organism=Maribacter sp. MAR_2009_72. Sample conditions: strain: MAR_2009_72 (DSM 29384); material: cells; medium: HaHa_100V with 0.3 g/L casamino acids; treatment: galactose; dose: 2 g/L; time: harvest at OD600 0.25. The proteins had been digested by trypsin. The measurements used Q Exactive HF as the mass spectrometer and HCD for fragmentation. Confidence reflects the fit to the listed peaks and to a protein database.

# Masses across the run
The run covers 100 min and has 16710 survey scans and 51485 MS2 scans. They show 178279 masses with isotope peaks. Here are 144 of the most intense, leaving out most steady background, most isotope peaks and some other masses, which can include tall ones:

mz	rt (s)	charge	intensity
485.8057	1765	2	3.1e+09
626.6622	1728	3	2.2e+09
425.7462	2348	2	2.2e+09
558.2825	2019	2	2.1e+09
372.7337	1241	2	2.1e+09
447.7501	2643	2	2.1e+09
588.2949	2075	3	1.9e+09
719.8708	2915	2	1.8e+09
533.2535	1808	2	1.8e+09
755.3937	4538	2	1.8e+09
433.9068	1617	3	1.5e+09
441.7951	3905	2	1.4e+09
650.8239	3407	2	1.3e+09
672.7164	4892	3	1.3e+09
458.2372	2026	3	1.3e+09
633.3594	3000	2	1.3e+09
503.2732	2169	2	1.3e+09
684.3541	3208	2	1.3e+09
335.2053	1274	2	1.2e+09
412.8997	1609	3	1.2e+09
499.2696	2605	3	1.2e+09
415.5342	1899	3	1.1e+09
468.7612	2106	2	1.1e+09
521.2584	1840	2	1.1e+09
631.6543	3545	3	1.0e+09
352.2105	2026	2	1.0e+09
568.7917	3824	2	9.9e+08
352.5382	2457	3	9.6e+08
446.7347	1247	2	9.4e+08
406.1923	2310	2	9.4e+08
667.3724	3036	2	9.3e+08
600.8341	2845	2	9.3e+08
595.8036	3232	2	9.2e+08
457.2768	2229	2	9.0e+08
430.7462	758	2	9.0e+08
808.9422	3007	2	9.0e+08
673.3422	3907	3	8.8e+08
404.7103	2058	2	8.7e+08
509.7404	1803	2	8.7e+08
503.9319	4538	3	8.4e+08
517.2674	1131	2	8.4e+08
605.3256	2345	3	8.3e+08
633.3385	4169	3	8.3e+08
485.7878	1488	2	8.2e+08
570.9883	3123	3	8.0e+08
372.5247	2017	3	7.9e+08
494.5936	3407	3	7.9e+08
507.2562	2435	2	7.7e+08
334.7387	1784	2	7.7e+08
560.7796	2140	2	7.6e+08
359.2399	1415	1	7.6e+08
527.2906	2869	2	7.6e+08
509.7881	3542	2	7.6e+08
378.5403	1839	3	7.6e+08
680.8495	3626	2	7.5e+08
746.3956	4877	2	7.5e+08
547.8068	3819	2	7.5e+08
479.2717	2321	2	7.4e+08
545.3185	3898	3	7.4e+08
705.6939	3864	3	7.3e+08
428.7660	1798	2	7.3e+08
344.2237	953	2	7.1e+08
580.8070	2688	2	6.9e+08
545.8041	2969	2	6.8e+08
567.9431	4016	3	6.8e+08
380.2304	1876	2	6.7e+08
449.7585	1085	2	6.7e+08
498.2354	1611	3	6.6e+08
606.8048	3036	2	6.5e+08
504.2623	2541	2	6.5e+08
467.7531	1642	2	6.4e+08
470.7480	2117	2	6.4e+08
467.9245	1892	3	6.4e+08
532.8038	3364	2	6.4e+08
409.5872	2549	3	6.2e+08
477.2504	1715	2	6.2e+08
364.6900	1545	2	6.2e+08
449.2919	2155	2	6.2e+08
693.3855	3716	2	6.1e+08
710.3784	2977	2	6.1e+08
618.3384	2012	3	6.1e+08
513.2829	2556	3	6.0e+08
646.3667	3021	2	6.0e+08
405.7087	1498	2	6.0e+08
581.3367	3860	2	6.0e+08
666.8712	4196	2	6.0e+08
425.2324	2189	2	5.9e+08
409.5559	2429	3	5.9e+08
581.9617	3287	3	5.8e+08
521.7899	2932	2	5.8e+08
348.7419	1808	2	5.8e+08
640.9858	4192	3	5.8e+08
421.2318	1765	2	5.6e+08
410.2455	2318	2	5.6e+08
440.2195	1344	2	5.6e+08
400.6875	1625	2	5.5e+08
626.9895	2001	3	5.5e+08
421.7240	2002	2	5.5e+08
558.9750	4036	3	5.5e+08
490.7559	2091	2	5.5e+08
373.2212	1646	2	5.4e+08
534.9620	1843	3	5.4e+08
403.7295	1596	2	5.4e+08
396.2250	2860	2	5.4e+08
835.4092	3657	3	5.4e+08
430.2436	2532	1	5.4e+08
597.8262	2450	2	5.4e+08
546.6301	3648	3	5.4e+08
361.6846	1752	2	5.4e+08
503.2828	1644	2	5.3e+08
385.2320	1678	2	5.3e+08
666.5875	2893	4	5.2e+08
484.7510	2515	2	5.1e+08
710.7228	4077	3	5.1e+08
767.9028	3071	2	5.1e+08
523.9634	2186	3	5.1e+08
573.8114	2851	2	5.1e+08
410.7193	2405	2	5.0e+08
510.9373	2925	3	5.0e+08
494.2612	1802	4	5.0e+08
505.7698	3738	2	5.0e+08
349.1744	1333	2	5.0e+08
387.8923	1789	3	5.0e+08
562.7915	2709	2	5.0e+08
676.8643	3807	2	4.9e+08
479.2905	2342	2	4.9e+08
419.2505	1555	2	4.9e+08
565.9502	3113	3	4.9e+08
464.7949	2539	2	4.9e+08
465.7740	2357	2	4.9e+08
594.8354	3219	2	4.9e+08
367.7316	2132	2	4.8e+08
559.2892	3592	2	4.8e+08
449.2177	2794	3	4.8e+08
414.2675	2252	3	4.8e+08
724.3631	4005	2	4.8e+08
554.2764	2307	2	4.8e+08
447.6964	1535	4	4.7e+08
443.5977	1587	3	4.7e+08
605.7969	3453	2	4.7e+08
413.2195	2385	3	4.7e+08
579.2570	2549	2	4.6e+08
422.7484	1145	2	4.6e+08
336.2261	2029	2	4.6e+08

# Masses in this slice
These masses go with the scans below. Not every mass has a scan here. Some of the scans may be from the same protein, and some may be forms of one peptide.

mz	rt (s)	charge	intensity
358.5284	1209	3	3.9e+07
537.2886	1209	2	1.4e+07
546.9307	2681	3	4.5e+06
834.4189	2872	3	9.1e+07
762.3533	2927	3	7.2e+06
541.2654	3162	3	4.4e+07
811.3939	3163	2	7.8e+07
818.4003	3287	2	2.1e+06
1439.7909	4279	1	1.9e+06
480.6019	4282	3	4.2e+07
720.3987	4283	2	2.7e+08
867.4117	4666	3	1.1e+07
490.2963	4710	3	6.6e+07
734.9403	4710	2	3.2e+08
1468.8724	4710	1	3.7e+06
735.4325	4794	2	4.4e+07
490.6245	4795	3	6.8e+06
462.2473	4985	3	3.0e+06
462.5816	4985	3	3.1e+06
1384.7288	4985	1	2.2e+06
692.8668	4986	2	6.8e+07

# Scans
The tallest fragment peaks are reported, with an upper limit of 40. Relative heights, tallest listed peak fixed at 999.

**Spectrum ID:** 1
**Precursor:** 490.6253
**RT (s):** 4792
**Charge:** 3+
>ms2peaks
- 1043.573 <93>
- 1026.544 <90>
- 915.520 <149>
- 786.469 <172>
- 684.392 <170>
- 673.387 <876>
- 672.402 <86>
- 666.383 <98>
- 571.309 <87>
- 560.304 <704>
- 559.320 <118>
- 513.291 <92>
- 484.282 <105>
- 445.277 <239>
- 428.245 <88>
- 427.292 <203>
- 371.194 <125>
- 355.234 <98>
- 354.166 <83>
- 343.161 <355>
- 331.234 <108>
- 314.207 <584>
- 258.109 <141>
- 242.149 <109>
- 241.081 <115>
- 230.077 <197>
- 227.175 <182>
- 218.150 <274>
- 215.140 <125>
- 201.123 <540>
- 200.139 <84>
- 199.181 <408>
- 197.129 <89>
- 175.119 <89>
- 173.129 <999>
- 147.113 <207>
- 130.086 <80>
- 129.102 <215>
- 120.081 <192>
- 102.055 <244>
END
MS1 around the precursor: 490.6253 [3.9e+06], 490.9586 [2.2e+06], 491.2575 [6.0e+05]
Sequence: TVLIQELIN(+0.98)NIAK
Chance of being right: 98%
From: ATP synthase subunit beta (atpD, A0A1H4KC18, Maribacter dokdonensis)
Explained peaks: 147.113 y1 | 218.150 y2 | 331.234 y3 | 445.277 y4 | 560.304 y5 | 673.387 y6 | 786.469 y7 | 915.520 y8 | 1043.573 y9 | 201.123 b2 | 314.207 b3 | 427.292 b4 | 684.392 b6 | 129.102 y1-H2O | 130.086 y1-NH3 | 200.139 y2-H2O | 1026.544 y9-NH3 | 513.291 y9-H2O^2 | 666.383 b6-H2O | 173.129 a2 | 199.181 LI-CO internal | 227.175 LI internal | 230.077 N(+0.98)N internal | 242.149 IQ internal | 258.109 QE internal | 343.161 IN(+0.98)N internal | 355.234 LIQ internal | 371.194 IQE internal | 102.055 E immonium

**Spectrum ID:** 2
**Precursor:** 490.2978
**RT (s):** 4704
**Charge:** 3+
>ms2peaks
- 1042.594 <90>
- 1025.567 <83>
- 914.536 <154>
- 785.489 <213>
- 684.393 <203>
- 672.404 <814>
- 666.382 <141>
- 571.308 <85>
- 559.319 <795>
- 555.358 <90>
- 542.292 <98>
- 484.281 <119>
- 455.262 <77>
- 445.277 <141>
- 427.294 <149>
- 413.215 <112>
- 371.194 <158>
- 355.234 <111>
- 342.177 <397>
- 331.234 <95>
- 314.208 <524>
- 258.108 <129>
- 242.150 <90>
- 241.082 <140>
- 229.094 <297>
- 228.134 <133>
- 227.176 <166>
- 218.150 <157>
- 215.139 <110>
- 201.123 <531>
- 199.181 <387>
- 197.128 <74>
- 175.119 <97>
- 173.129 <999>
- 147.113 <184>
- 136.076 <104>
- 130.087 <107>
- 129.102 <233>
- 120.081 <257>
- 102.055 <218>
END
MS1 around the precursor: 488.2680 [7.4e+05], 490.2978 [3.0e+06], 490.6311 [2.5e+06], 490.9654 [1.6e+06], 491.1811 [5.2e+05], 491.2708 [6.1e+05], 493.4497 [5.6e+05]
Relative to scan 1, the neutral mass is about 0.98 Da lighter. The peaks in common include that scan's b2, b3, b4, b6, y1, y2, y3 and y4. Moved by the same mass: scan 1's y5 to 559.319, y6 to 672.404, y7 to 785.489, y8 to 914.536, y9 to 1042.594.
Sequence: TVLIQELINNIAK
Chance of being right: 99%
From: ATP synthase subunit beta (atpD, A0A1H4KC18, Maribacter dokdonensis)
Explained peaks: 147.113 y1 | 218.150 y2 | 331.234 y3 | 445.277 y4 | 559.319 y5 | 672.404 y6 | 785.489 y7 | 914.536 y8 | 1042.594 y9 | 201.123 b2 | 314.208 b3 | 427.294 b4 | 684.393 b6 | 129.102 y1-H2O | 130.087 y1-NH3 | 542.292 y5-NH3 | 1025.567 y9-NH3 | 666.382 b6-H2O | 173.129 a2 | 199.181 LI-CO internal | 227.176 LI internal | 228.134 IN internal | 229.094 NN internal | 242.150 IQ internal | 258.108 QE internal | 342.177 INN internal | 355.234 LIQ internal | 371.194 IQE internal | 413.215 NNIA internal | 455.262 LINN internal | 102.055 E immonium

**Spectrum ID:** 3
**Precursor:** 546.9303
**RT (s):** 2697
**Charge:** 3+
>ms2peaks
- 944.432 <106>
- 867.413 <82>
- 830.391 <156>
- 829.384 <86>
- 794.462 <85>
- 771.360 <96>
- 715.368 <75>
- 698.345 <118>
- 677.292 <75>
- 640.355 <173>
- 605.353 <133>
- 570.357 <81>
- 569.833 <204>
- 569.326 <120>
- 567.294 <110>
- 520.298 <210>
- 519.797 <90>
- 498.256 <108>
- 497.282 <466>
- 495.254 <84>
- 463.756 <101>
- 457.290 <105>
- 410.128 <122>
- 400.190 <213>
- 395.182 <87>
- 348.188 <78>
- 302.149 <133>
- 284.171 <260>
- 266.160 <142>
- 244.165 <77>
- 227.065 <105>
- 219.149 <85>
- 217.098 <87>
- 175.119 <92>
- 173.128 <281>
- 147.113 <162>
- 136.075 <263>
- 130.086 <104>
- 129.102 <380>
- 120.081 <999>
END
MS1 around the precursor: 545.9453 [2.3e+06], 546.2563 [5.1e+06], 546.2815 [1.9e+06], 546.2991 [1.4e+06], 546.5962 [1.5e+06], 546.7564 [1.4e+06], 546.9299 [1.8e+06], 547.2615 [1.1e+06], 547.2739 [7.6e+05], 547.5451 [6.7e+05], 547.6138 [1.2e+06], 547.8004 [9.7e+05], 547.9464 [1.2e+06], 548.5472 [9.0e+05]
Sequence: ATFVFGQM(+15.99)NEPPGAR picked at isotope +1
Chance of being right: 60%
From: ATP synthase subunit beta (atpD, A0A1H4KC18, Maribacter dokdonensis), if the peptide is right
Explained peaks: 175.119 y1 | 497.282 y5 | 302.149 b3-H2O | 120.081 F immonium

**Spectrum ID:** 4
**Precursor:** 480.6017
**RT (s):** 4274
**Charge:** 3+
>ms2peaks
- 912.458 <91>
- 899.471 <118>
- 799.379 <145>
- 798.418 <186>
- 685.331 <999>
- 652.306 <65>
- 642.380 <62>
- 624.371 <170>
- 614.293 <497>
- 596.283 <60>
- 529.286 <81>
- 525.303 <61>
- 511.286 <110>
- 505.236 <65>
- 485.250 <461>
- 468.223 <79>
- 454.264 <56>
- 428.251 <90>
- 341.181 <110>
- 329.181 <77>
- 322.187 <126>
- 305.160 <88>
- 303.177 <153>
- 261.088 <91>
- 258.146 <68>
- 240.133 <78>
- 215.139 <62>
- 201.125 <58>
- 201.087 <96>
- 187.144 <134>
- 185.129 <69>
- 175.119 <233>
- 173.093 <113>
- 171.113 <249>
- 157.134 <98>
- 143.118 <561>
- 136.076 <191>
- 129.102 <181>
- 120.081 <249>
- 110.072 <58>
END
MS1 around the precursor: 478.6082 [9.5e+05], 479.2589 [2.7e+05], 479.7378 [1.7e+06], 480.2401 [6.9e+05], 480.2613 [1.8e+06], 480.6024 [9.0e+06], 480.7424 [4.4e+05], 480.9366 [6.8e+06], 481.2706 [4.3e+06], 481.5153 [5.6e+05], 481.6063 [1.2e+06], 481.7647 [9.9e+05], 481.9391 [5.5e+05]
Sequence: VALSGLTIAEYFR
Chance of being right: 98%
From: ATP synthase subunit beta (atpD, A0A1H4KC18, Maribacter dokdonensis)
Explained peaks: 175.119 y1 | 322.187 y2 | 485.250 y3 | 614.293 y4 | 685.331 y5 | 798.418 y6 | 899.471 y7 | 171.113 b2 | 428.251 b5 | 642.380 b7 | 305.160 y2-NH3 | 468.223 y3-NH3 | 596.283 y4-H2O | 624.371 b7-H2O | 143.118 a2 | 157.134 AL-CO internal | 173.093 AE-CO internal | 185.129 AL internal | 187.144 LT-CO internal | 201.087 AE internal | 201.125 LS internal | 215.139 LT internal | 240.133 LSG-H2O internal | 258.146 LSG internal | 329.181 ALSG internal | 120.081 F immonium | 136.076 Y immonium
Another precursor seems to contribute: GIIDKLFFSDQR (3+), giving 303.177 y2 | 505.236 y4 | 652.306 y5 | 799.379 y6 | 912.458 y7

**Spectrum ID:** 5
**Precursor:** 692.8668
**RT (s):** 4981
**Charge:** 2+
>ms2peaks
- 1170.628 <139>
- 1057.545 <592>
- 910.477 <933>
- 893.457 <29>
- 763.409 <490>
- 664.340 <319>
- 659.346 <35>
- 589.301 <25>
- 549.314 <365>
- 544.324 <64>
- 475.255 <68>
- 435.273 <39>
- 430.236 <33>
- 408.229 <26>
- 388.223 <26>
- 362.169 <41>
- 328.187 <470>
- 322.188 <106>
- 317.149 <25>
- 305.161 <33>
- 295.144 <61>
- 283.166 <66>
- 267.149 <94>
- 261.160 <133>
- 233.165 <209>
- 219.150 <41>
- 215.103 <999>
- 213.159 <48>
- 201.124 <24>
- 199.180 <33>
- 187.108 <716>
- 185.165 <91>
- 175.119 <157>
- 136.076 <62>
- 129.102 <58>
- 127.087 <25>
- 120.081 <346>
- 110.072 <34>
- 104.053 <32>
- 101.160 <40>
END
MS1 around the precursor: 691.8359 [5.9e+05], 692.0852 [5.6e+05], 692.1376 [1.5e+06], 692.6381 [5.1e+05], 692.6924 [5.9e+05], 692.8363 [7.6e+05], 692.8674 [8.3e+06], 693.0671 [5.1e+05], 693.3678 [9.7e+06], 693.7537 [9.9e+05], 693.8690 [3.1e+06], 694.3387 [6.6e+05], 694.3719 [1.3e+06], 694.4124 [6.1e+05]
Sequence: DVLFFVDNIFR
Chance of being right: 99%
From: ATP synthase subunit beta (atpD, A0A1H4KC18, Maribacter dokdonensis)
Explained peaks: 175.119 y1 | 322.188 y2 | 435.273 y3 | 549.314 y4 | 664.340 y5 | 763.409 y6 | 910.477 y7 | 1057.545 y8 | 1170.628 y9 | 215.103 b2 | 328.187 b3 | 475.255 b4 | 305.161 y2-NH3 | 893.457 y7-NH3 | 187.108 a2 | 185.165 VL-CO internal | 213.159 VL internal | 233.165 LF-CO internal | 261.160 LF internal | 267.149 FF-CO internal | 295.144 FF internal | 362.169 FVD internal | 408.229 LFF internal | 120.081 F immonium

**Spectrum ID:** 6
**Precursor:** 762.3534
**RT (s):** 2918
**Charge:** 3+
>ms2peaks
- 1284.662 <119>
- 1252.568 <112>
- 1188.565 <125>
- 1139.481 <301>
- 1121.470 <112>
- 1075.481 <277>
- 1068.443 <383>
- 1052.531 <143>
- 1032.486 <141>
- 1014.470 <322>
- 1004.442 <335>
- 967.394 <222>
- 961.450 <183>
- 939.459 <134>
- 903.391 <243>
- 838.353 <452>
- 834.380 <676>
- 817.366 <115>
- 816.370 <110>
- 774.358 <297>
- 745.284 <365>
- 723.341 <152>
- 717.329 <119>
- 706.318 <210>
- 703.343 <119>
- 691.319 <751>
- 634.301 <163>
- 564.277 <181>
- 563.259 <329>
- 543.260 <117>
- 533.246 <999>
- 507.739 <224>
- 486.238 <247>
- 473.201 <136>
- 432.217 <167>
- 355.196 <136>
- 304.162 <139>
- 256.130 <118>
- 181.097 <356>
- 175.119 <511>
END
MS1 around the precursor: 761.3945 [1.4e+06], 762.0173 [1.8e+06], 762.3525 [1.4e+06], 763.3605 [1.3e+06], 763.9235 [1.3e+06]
Sequence: MPSAVGYQPTLATEM(+15.99)GAMQER picked at isotope +1
Chance of being right: 98%
From: ATP synthase subunit beta (atpD, A0A1H4KC18, Maribacter dokdonensis)
Explained peaks: 175.119 y1 | 304.162 y2 | 432.217 y3 | 563.259 y4 | 634.301 y5 | 691.319 y6 | 838.353 y7 | 967.394 y8 | 1068.443 y9 | 1139.481 y10 | 1252.568 y11 | 486.238 b5 | 543.260 b6 | 706.318 b7 | 834.380 b8 | 1032.486 b10 | 774.358 y7-CH4SO | 1004.442 y9-CH4SO | 1075.481 y10-CH4SO | 1121.470 y10-H2O | 1188.565 y11-CH4SO | 717.329 y13-NH3^2 | 816.370 b8-H2O | 1014.470 b10-H2O | 256.130 PSA internal | 355.196 PSAV internal | 817.366 b8-H2O 13C

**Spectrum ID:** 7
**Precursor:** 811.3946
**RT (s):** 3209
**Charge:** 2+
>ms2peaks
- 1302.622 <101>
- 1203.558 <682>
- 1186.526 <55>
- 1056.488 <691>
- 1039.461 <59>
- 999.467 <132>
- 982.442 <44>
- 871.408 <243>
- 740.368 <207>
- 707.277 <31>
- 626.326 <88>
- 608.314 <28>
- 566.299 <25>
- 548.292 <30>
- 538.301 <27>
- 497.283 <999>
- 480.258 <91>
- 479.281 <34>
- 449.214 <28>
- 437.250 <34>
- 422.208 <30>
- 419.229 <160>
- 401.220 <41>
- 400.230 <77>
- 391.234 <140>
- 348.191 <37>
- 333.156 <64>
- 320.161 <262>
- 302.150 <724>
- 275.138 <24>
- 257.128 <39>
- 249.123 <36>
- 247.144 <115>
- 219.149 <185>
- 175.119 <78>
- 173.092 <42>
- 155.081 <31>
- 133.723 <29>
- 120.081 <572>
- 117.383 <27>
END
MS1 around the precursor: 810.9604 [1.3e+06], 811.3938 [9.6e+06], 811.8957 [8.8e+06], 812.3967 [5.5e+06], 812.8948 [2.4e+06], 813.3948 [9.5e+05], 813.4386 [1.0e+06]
Sequence: ATFVFGQMNEPPGAR
Chance of being right: 99%
From: ATP synthase subunit beta (atpD, A0A1H4KC18, Maribacter dokdonensis)
Explained peaks: 175.119 y1 | 400.230 y4 | 497.283 y5 | 626.326 y6 | 740.368 y7 | 871.408 y8 | 999.467 y9 | 1056.488 y10 | 1203.558 y11 | 1302.622 y12 | 173.092 b2 | 320.161 b3 | 419.229 b4 | 566.299 b5 | 480.258 y5-NH3 | 608.314 y6-H2O | 982.442 y9-NH3 | 1039.461 y10-NH3 | 1186.526 y11-NH3 | 155.081 b2-H2O | 302.150 b3-H2O | 401.220 b4-H2O | 548.292 b5-H2O | 391.234 a4 | 538.301 a5 | 219.149 FV-CO internal | 247.144 FV internal | 249.123 TF internal | 333.156 FGQ internal | 348.191 TFV internal | 120.081 F immonium

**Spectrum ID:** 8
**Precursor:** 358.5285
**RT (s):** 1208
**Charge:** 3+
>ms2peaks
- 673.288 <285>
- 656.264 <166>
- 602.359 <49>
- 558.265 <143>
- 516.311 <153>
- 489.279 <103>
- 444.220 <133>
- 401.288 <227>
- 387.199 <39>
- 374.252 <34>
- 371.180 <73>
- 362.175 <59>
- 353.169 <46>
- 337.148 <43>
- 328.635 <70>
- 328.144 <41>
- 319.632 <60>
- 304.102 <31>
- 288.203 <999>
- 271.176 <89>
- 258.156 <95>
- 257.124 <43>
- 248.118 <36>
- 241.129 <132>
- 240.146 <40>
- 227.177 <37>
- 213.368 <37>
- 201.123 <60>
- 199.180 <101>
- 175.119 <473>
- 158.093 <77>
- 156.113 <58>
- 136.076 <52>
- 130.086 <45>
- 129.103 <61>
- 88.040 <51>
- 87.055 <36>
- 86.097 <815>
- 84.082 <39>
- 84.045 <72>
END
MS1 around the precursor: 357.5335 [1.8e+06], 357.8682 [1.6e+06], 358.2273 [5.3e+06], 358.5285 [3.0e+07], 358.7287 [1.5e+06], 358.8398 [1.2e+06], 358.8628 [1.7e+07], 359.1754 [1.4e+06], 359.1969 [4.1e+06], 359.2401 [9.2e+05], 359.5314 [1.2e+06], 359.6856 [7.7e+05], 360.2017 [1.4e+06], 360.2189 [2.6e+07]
Sequence: TREGNDLLR
Chance of being right: 99%
From: ATP synthase subunit beta (atpD, A0A1H4KC18, Maribacter dokdonensis)
Explained peaks: 175.119 y1 | 288.203 y2 | 401.288 y3 | 516.311 y4 | 258.156 b2 | 387.199 b3 | 444.220 b4 | 558.265 b5 | 673.288 b6 | 337.148 b6^2 | 158.093 y1-NH3 | 271.176 y2-NH3 | 240.146 b2-H2O | 241.129 b2-NH3 | 656.264 b6-NH3 | 328.144 b6-H2O^2 | 328.635 b6-NH3^2 | 199.180 LL-CO internal | 227.177 LL internal | 84.045 E-H2O immonium | 86.097 L/I immonium | 87.055 N immonium | 88.040 D immonium

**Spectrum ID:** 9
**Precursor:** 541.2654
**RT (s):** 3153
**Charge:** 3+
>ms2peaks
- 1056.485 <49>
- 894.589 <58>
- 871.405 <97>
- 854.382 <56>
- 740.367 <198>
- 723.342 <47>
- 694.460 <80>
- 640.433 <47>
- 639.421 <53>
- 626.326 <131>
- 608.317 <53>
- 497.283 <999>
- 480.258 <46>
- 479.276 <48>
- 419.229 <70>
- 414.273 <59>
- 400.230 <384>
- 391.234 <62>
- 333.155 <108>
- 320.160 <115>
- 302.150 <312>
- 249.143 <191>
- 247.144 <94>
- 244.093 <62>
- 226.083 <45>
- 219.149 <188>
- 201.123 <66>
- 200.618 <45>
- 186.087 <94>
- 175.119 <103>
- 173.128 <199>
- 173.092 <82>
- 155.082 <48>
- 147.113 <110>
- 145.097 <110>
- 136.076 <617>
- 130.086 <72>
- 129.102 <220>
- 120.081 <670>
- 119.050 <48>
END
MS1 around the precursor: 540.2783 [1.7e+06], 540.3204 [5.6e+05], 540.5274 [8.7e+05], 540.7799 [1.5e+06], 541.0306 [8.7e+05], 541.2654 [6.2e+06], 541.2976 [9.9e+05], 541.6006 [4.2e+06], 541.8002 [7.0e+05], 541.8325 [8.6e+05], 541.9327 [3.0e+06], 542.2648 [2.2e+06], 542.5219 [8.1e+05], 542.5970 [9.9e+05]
The same neutral mass as scan 7, in a different charge state. The peaks in common include that scan's b4, y1, y4, y5, y6, y7, y8 and y10.
Sequence: ATFVFGQMNEPPGAR
Chance of being right: 99%
From: ATP synthase subunit beta (atpD, A0A1H4KC18, Maribacter dokdonensis)
Explained peaks: 175.119 y1 | 400.230 y4 | 200.618 y4^2 | 497.283 y5 | 249.143 y5^2 | 626.326 y6 | 740.367 y7 | 871.405 y8 | 1056.485 y10 | 173.092 b2 | 320.160 b3 | 419.229 b4 | 480.258 y5-NH3 | 608.317 y6-H2O | 723.342 y7-NH3 | 854.382 y8-NH3 | 155.082 b2-H2O | 302.150 b3-H2O | 145.097 a2 | 391.234 a4 | 186.087 GQ internal | 219.149 FV-CO internal | 226.083 NE-H2O internal | 244.093 NE internal | 247.144 FV internal | 333.155 FGQ internal | 120.081 F immonium

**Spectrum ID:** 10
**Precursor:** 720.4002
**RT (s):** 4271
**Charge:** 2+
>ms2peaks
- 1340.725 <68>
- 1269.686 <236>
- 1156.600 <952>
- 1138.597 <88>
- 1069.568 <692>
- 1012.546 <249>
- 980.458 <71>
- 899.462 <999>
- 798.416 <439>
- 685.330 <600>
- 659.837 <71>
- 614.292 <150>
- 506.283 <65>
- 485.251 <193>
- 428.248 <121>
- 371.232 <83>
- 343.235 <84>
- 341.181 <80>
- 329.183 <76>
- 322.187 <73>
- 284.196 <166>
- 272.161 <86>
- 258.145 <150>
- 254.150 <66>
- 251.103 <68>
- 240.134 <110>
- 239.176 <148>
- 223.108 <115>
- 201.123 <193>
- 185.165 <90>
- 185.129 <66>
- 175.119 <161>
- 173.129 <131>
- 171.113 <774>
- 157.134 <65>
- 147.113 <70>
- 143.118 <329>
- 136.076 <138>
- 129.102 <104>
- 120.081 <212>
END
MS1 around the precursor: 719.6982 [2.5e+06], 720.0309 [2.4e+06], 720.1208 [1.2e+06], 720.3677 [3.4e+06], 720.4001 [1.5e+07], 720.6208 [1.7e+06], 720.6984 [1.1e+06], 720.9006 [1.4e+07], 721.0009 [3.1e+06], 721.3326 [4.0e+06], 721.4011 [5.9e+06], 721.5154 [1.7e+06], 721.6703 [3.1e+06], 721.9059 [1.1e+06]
The same neutral mass as scan 4, at another charge and at about the same time. The peaks in common include that scan's b5, y1, y2, y3, y4, y5, y6 and y7.
Sequence: VALSGLTIAEYFR
Chance of being right: 99%
From: ATP synthase subunit beta (atpD, A0A1H4KC18, Maribacter dokdonensis)
Explained peaks: 175.119 y1 | 322.187 y2 | 485.251 y3 | 614.292 y4 | 685.330 y5 | 798.416 y6 | 899.462 y7 | 1012.546 y8 | 1069.568 y9 | 1156.600 y10 | 1269.686 y11 | 1340.725 y12 | 171.113 b2 | 284.196 b3 | 371.232 b4 | 428.248 b5 | 1138.597 y10-H2O | 143.118 a2 | 343.235 a4 | 157.134 AL-CO internal | 173.129 LS-CO internal | 185.129 AL internal | 201.123 LS internal | 240.134 LSG-H2O internal | 254.150 ALS-H2O internal | 258.145 LSG internal | 272.161 ALS internal | 329.183 ALSG internal | 120.081 F immonium | 136.076 Y immonium

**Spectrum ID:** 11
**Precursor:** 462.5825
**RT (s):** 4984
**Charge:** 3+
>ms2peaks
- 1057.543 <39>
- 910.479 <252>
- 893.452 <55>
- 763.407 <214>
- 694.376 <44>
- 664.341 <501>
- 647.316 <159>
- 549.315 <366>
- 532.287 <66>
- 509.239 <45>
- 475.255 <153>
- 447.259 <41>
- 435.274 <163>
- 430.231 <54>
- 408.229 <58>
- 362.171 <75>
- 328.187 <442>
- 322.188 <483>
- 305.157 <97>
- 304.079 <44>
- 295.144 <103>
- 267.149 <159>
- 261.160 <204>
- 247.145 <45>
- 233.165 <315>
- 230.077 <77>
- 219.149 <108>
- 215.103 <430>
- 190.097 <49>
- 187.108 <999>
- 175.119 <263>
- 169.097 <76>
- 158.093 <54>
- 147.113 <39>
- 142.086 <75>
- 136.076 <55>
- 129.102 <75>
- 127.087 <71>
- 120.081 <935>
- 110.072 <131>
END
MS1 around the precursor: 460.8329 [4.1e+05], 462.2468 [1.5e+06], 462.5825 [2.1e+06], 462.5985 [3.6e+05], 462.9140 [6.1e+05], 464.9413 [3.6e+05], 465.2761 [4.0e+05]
Sequence: DVLFFVDNIFR picked at isotope +1
Chance of being right: 99%
From: ATP synthase subunit beta (atpD, A0A1H4KC18, Maribacter dokdonensis)
Explained peaks: 175.119 y1 | 322.188 y2 | 435.274 y3 | 549.315 y4 | 664.341 y5 | 763.407 y6 | 910.479 y7 | 1057.543 y8 | 215.103 b2 | 328.187 b3 | 475.255 b4 | 158.093 y1-NH3 | 305.157 y2-NH3 | 532.287 y4-NH3 | 647.316 y5-NH3 | 893.452 y7-NH3 | 187.108 a2 | 447.259 a4 | 219.149 FV-CO internal | 230.077 DN internal | 233.165 LF-CO internal | 247.145 FV internal | 261.160 LF internal | 267.149 FF-CO internal | 295.144 FF internal | 362.171 FVD internal | 408.229 LFF internal | 509.239 FFVD internal | 120.081 F immonium

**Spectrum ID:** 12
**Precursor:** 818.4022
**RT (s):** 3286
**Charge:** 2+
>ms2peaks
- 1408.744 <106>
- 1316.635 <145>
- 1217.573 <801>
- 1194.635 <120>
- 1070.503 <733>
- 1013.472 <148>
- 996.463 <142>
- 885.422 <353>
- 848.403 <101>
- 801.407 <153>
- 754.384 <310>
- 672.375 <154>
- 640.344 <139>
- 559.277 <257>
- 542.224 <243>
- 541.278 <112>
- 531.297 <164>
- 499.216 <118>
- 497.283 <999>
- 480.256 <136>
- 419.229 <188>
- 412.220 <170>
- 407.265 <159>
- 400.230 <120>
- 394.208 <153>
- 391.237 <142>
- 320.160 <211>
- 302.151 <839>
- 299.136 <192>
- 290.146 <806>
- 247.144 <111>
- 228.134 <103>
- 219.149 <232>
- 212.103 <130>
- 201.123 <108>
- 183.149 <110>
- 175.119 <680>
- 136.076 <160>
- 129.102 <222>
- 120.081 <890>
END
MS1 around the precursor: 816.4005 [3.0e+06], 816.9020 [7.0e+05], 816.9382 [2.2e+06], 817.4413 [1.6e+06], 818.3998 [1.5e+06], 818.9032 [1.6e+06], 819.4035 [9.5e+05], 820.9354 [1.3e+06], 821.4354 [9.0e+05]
Relative to scan 7, this peptide measures about 14.02 Da heavier. The peaks in common include scan 7's b3, b4, y1, y4 and y5. Shifted by that mass: scan 7's y6 to 640.344, y7 to 754.384, y8 to 885.422, y10 to 1070.503, y11 to 1217.573.
Sequence: ATFVFGQMNE(+14.02)PPGAR
Chance of being right: 90%
From: ATP synthase subunit beta (atpD, A0A1H4KC18, Maribacter dokdonensis)
Explained peaks: 175.119 y1 | 400.230 y4 | 497.283 y5 | 640.344 y6 | 754.384 y7 | 885.422 y8 | 1070.503 y10 | 1217.573 y11 | 1316.635 y12 | 320.160 b3 | 419.229 b4 | 996.463 b9 | 480.256 y5-NH3 | 302.151 b3-H2O | 391.237 a4 | 219.149 FV-CO internal | 247.144 FV internal | 120.081 F immonium

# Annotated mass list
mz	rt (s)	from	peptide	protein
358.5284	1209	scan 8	TREGNDLLR	atpD
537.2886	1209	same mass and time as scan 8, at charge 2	TREGNDLLR	atpD
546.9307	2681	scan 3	ATFVFGQM(+15.99)NEPPGAR picked at isotope +1 (uncertain)	atpD, if the peptide is right
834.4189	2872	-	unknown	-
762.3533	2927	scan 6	MPSAVGYQPTLATEM(+15.99)GAMQER picked at isotope +1	atpD
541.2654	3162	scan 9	ATFVFGQMNEPPGAR	atpD
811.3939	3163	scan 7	ATFVFGQMNEPPGAR	atpD
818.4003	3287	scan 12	ATFVFGQMNE(+14.02)PPGAR	atpD
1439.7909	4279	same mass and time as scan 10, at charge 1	VALSGLTIAEYFR	atpD
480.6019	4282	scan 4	VALSGLTIAEYFR	atpD
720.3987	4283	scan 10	VALSGLTIAEYFR	atpD
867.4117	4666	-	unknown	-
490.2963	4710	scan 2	TVLIQELINNIAK	atpD
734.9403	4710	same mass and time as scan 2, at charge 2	TVLIQELINNIAK	atpD
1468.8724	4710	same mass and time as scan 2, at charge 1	TVLIQELINNIAK	atpD
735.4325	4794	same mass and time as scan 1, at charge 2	TVLIQELIN(+0.98)NIAK	atpD
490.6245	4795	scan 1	TVLIQELIN(+0.98)NIAK	atpD
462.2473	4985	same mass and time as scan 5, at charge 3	DVLFFVDNIFR	atpD
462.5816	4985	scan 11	DVLFFVDNIFR picked at isotope +1	atpD
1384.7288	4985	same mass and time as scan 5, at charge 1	DVLFFVDNIFR	atpD
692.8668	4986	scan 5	DVLFFVDNIFR	atpD

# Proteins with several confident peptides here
- Scans 1, 2, 4, 5, 6, 7, 8, 9, 10, 11 and 12: 6 peptides of ATP synthase subunit beta (atpD, A0A1H4KC18, Maribacter dokdonensis). These scans cover residues 163-175, 190-198, 236-250, 253-265, 275-285 and 300-320 of its 502 residues. Scan 3 may belong here too.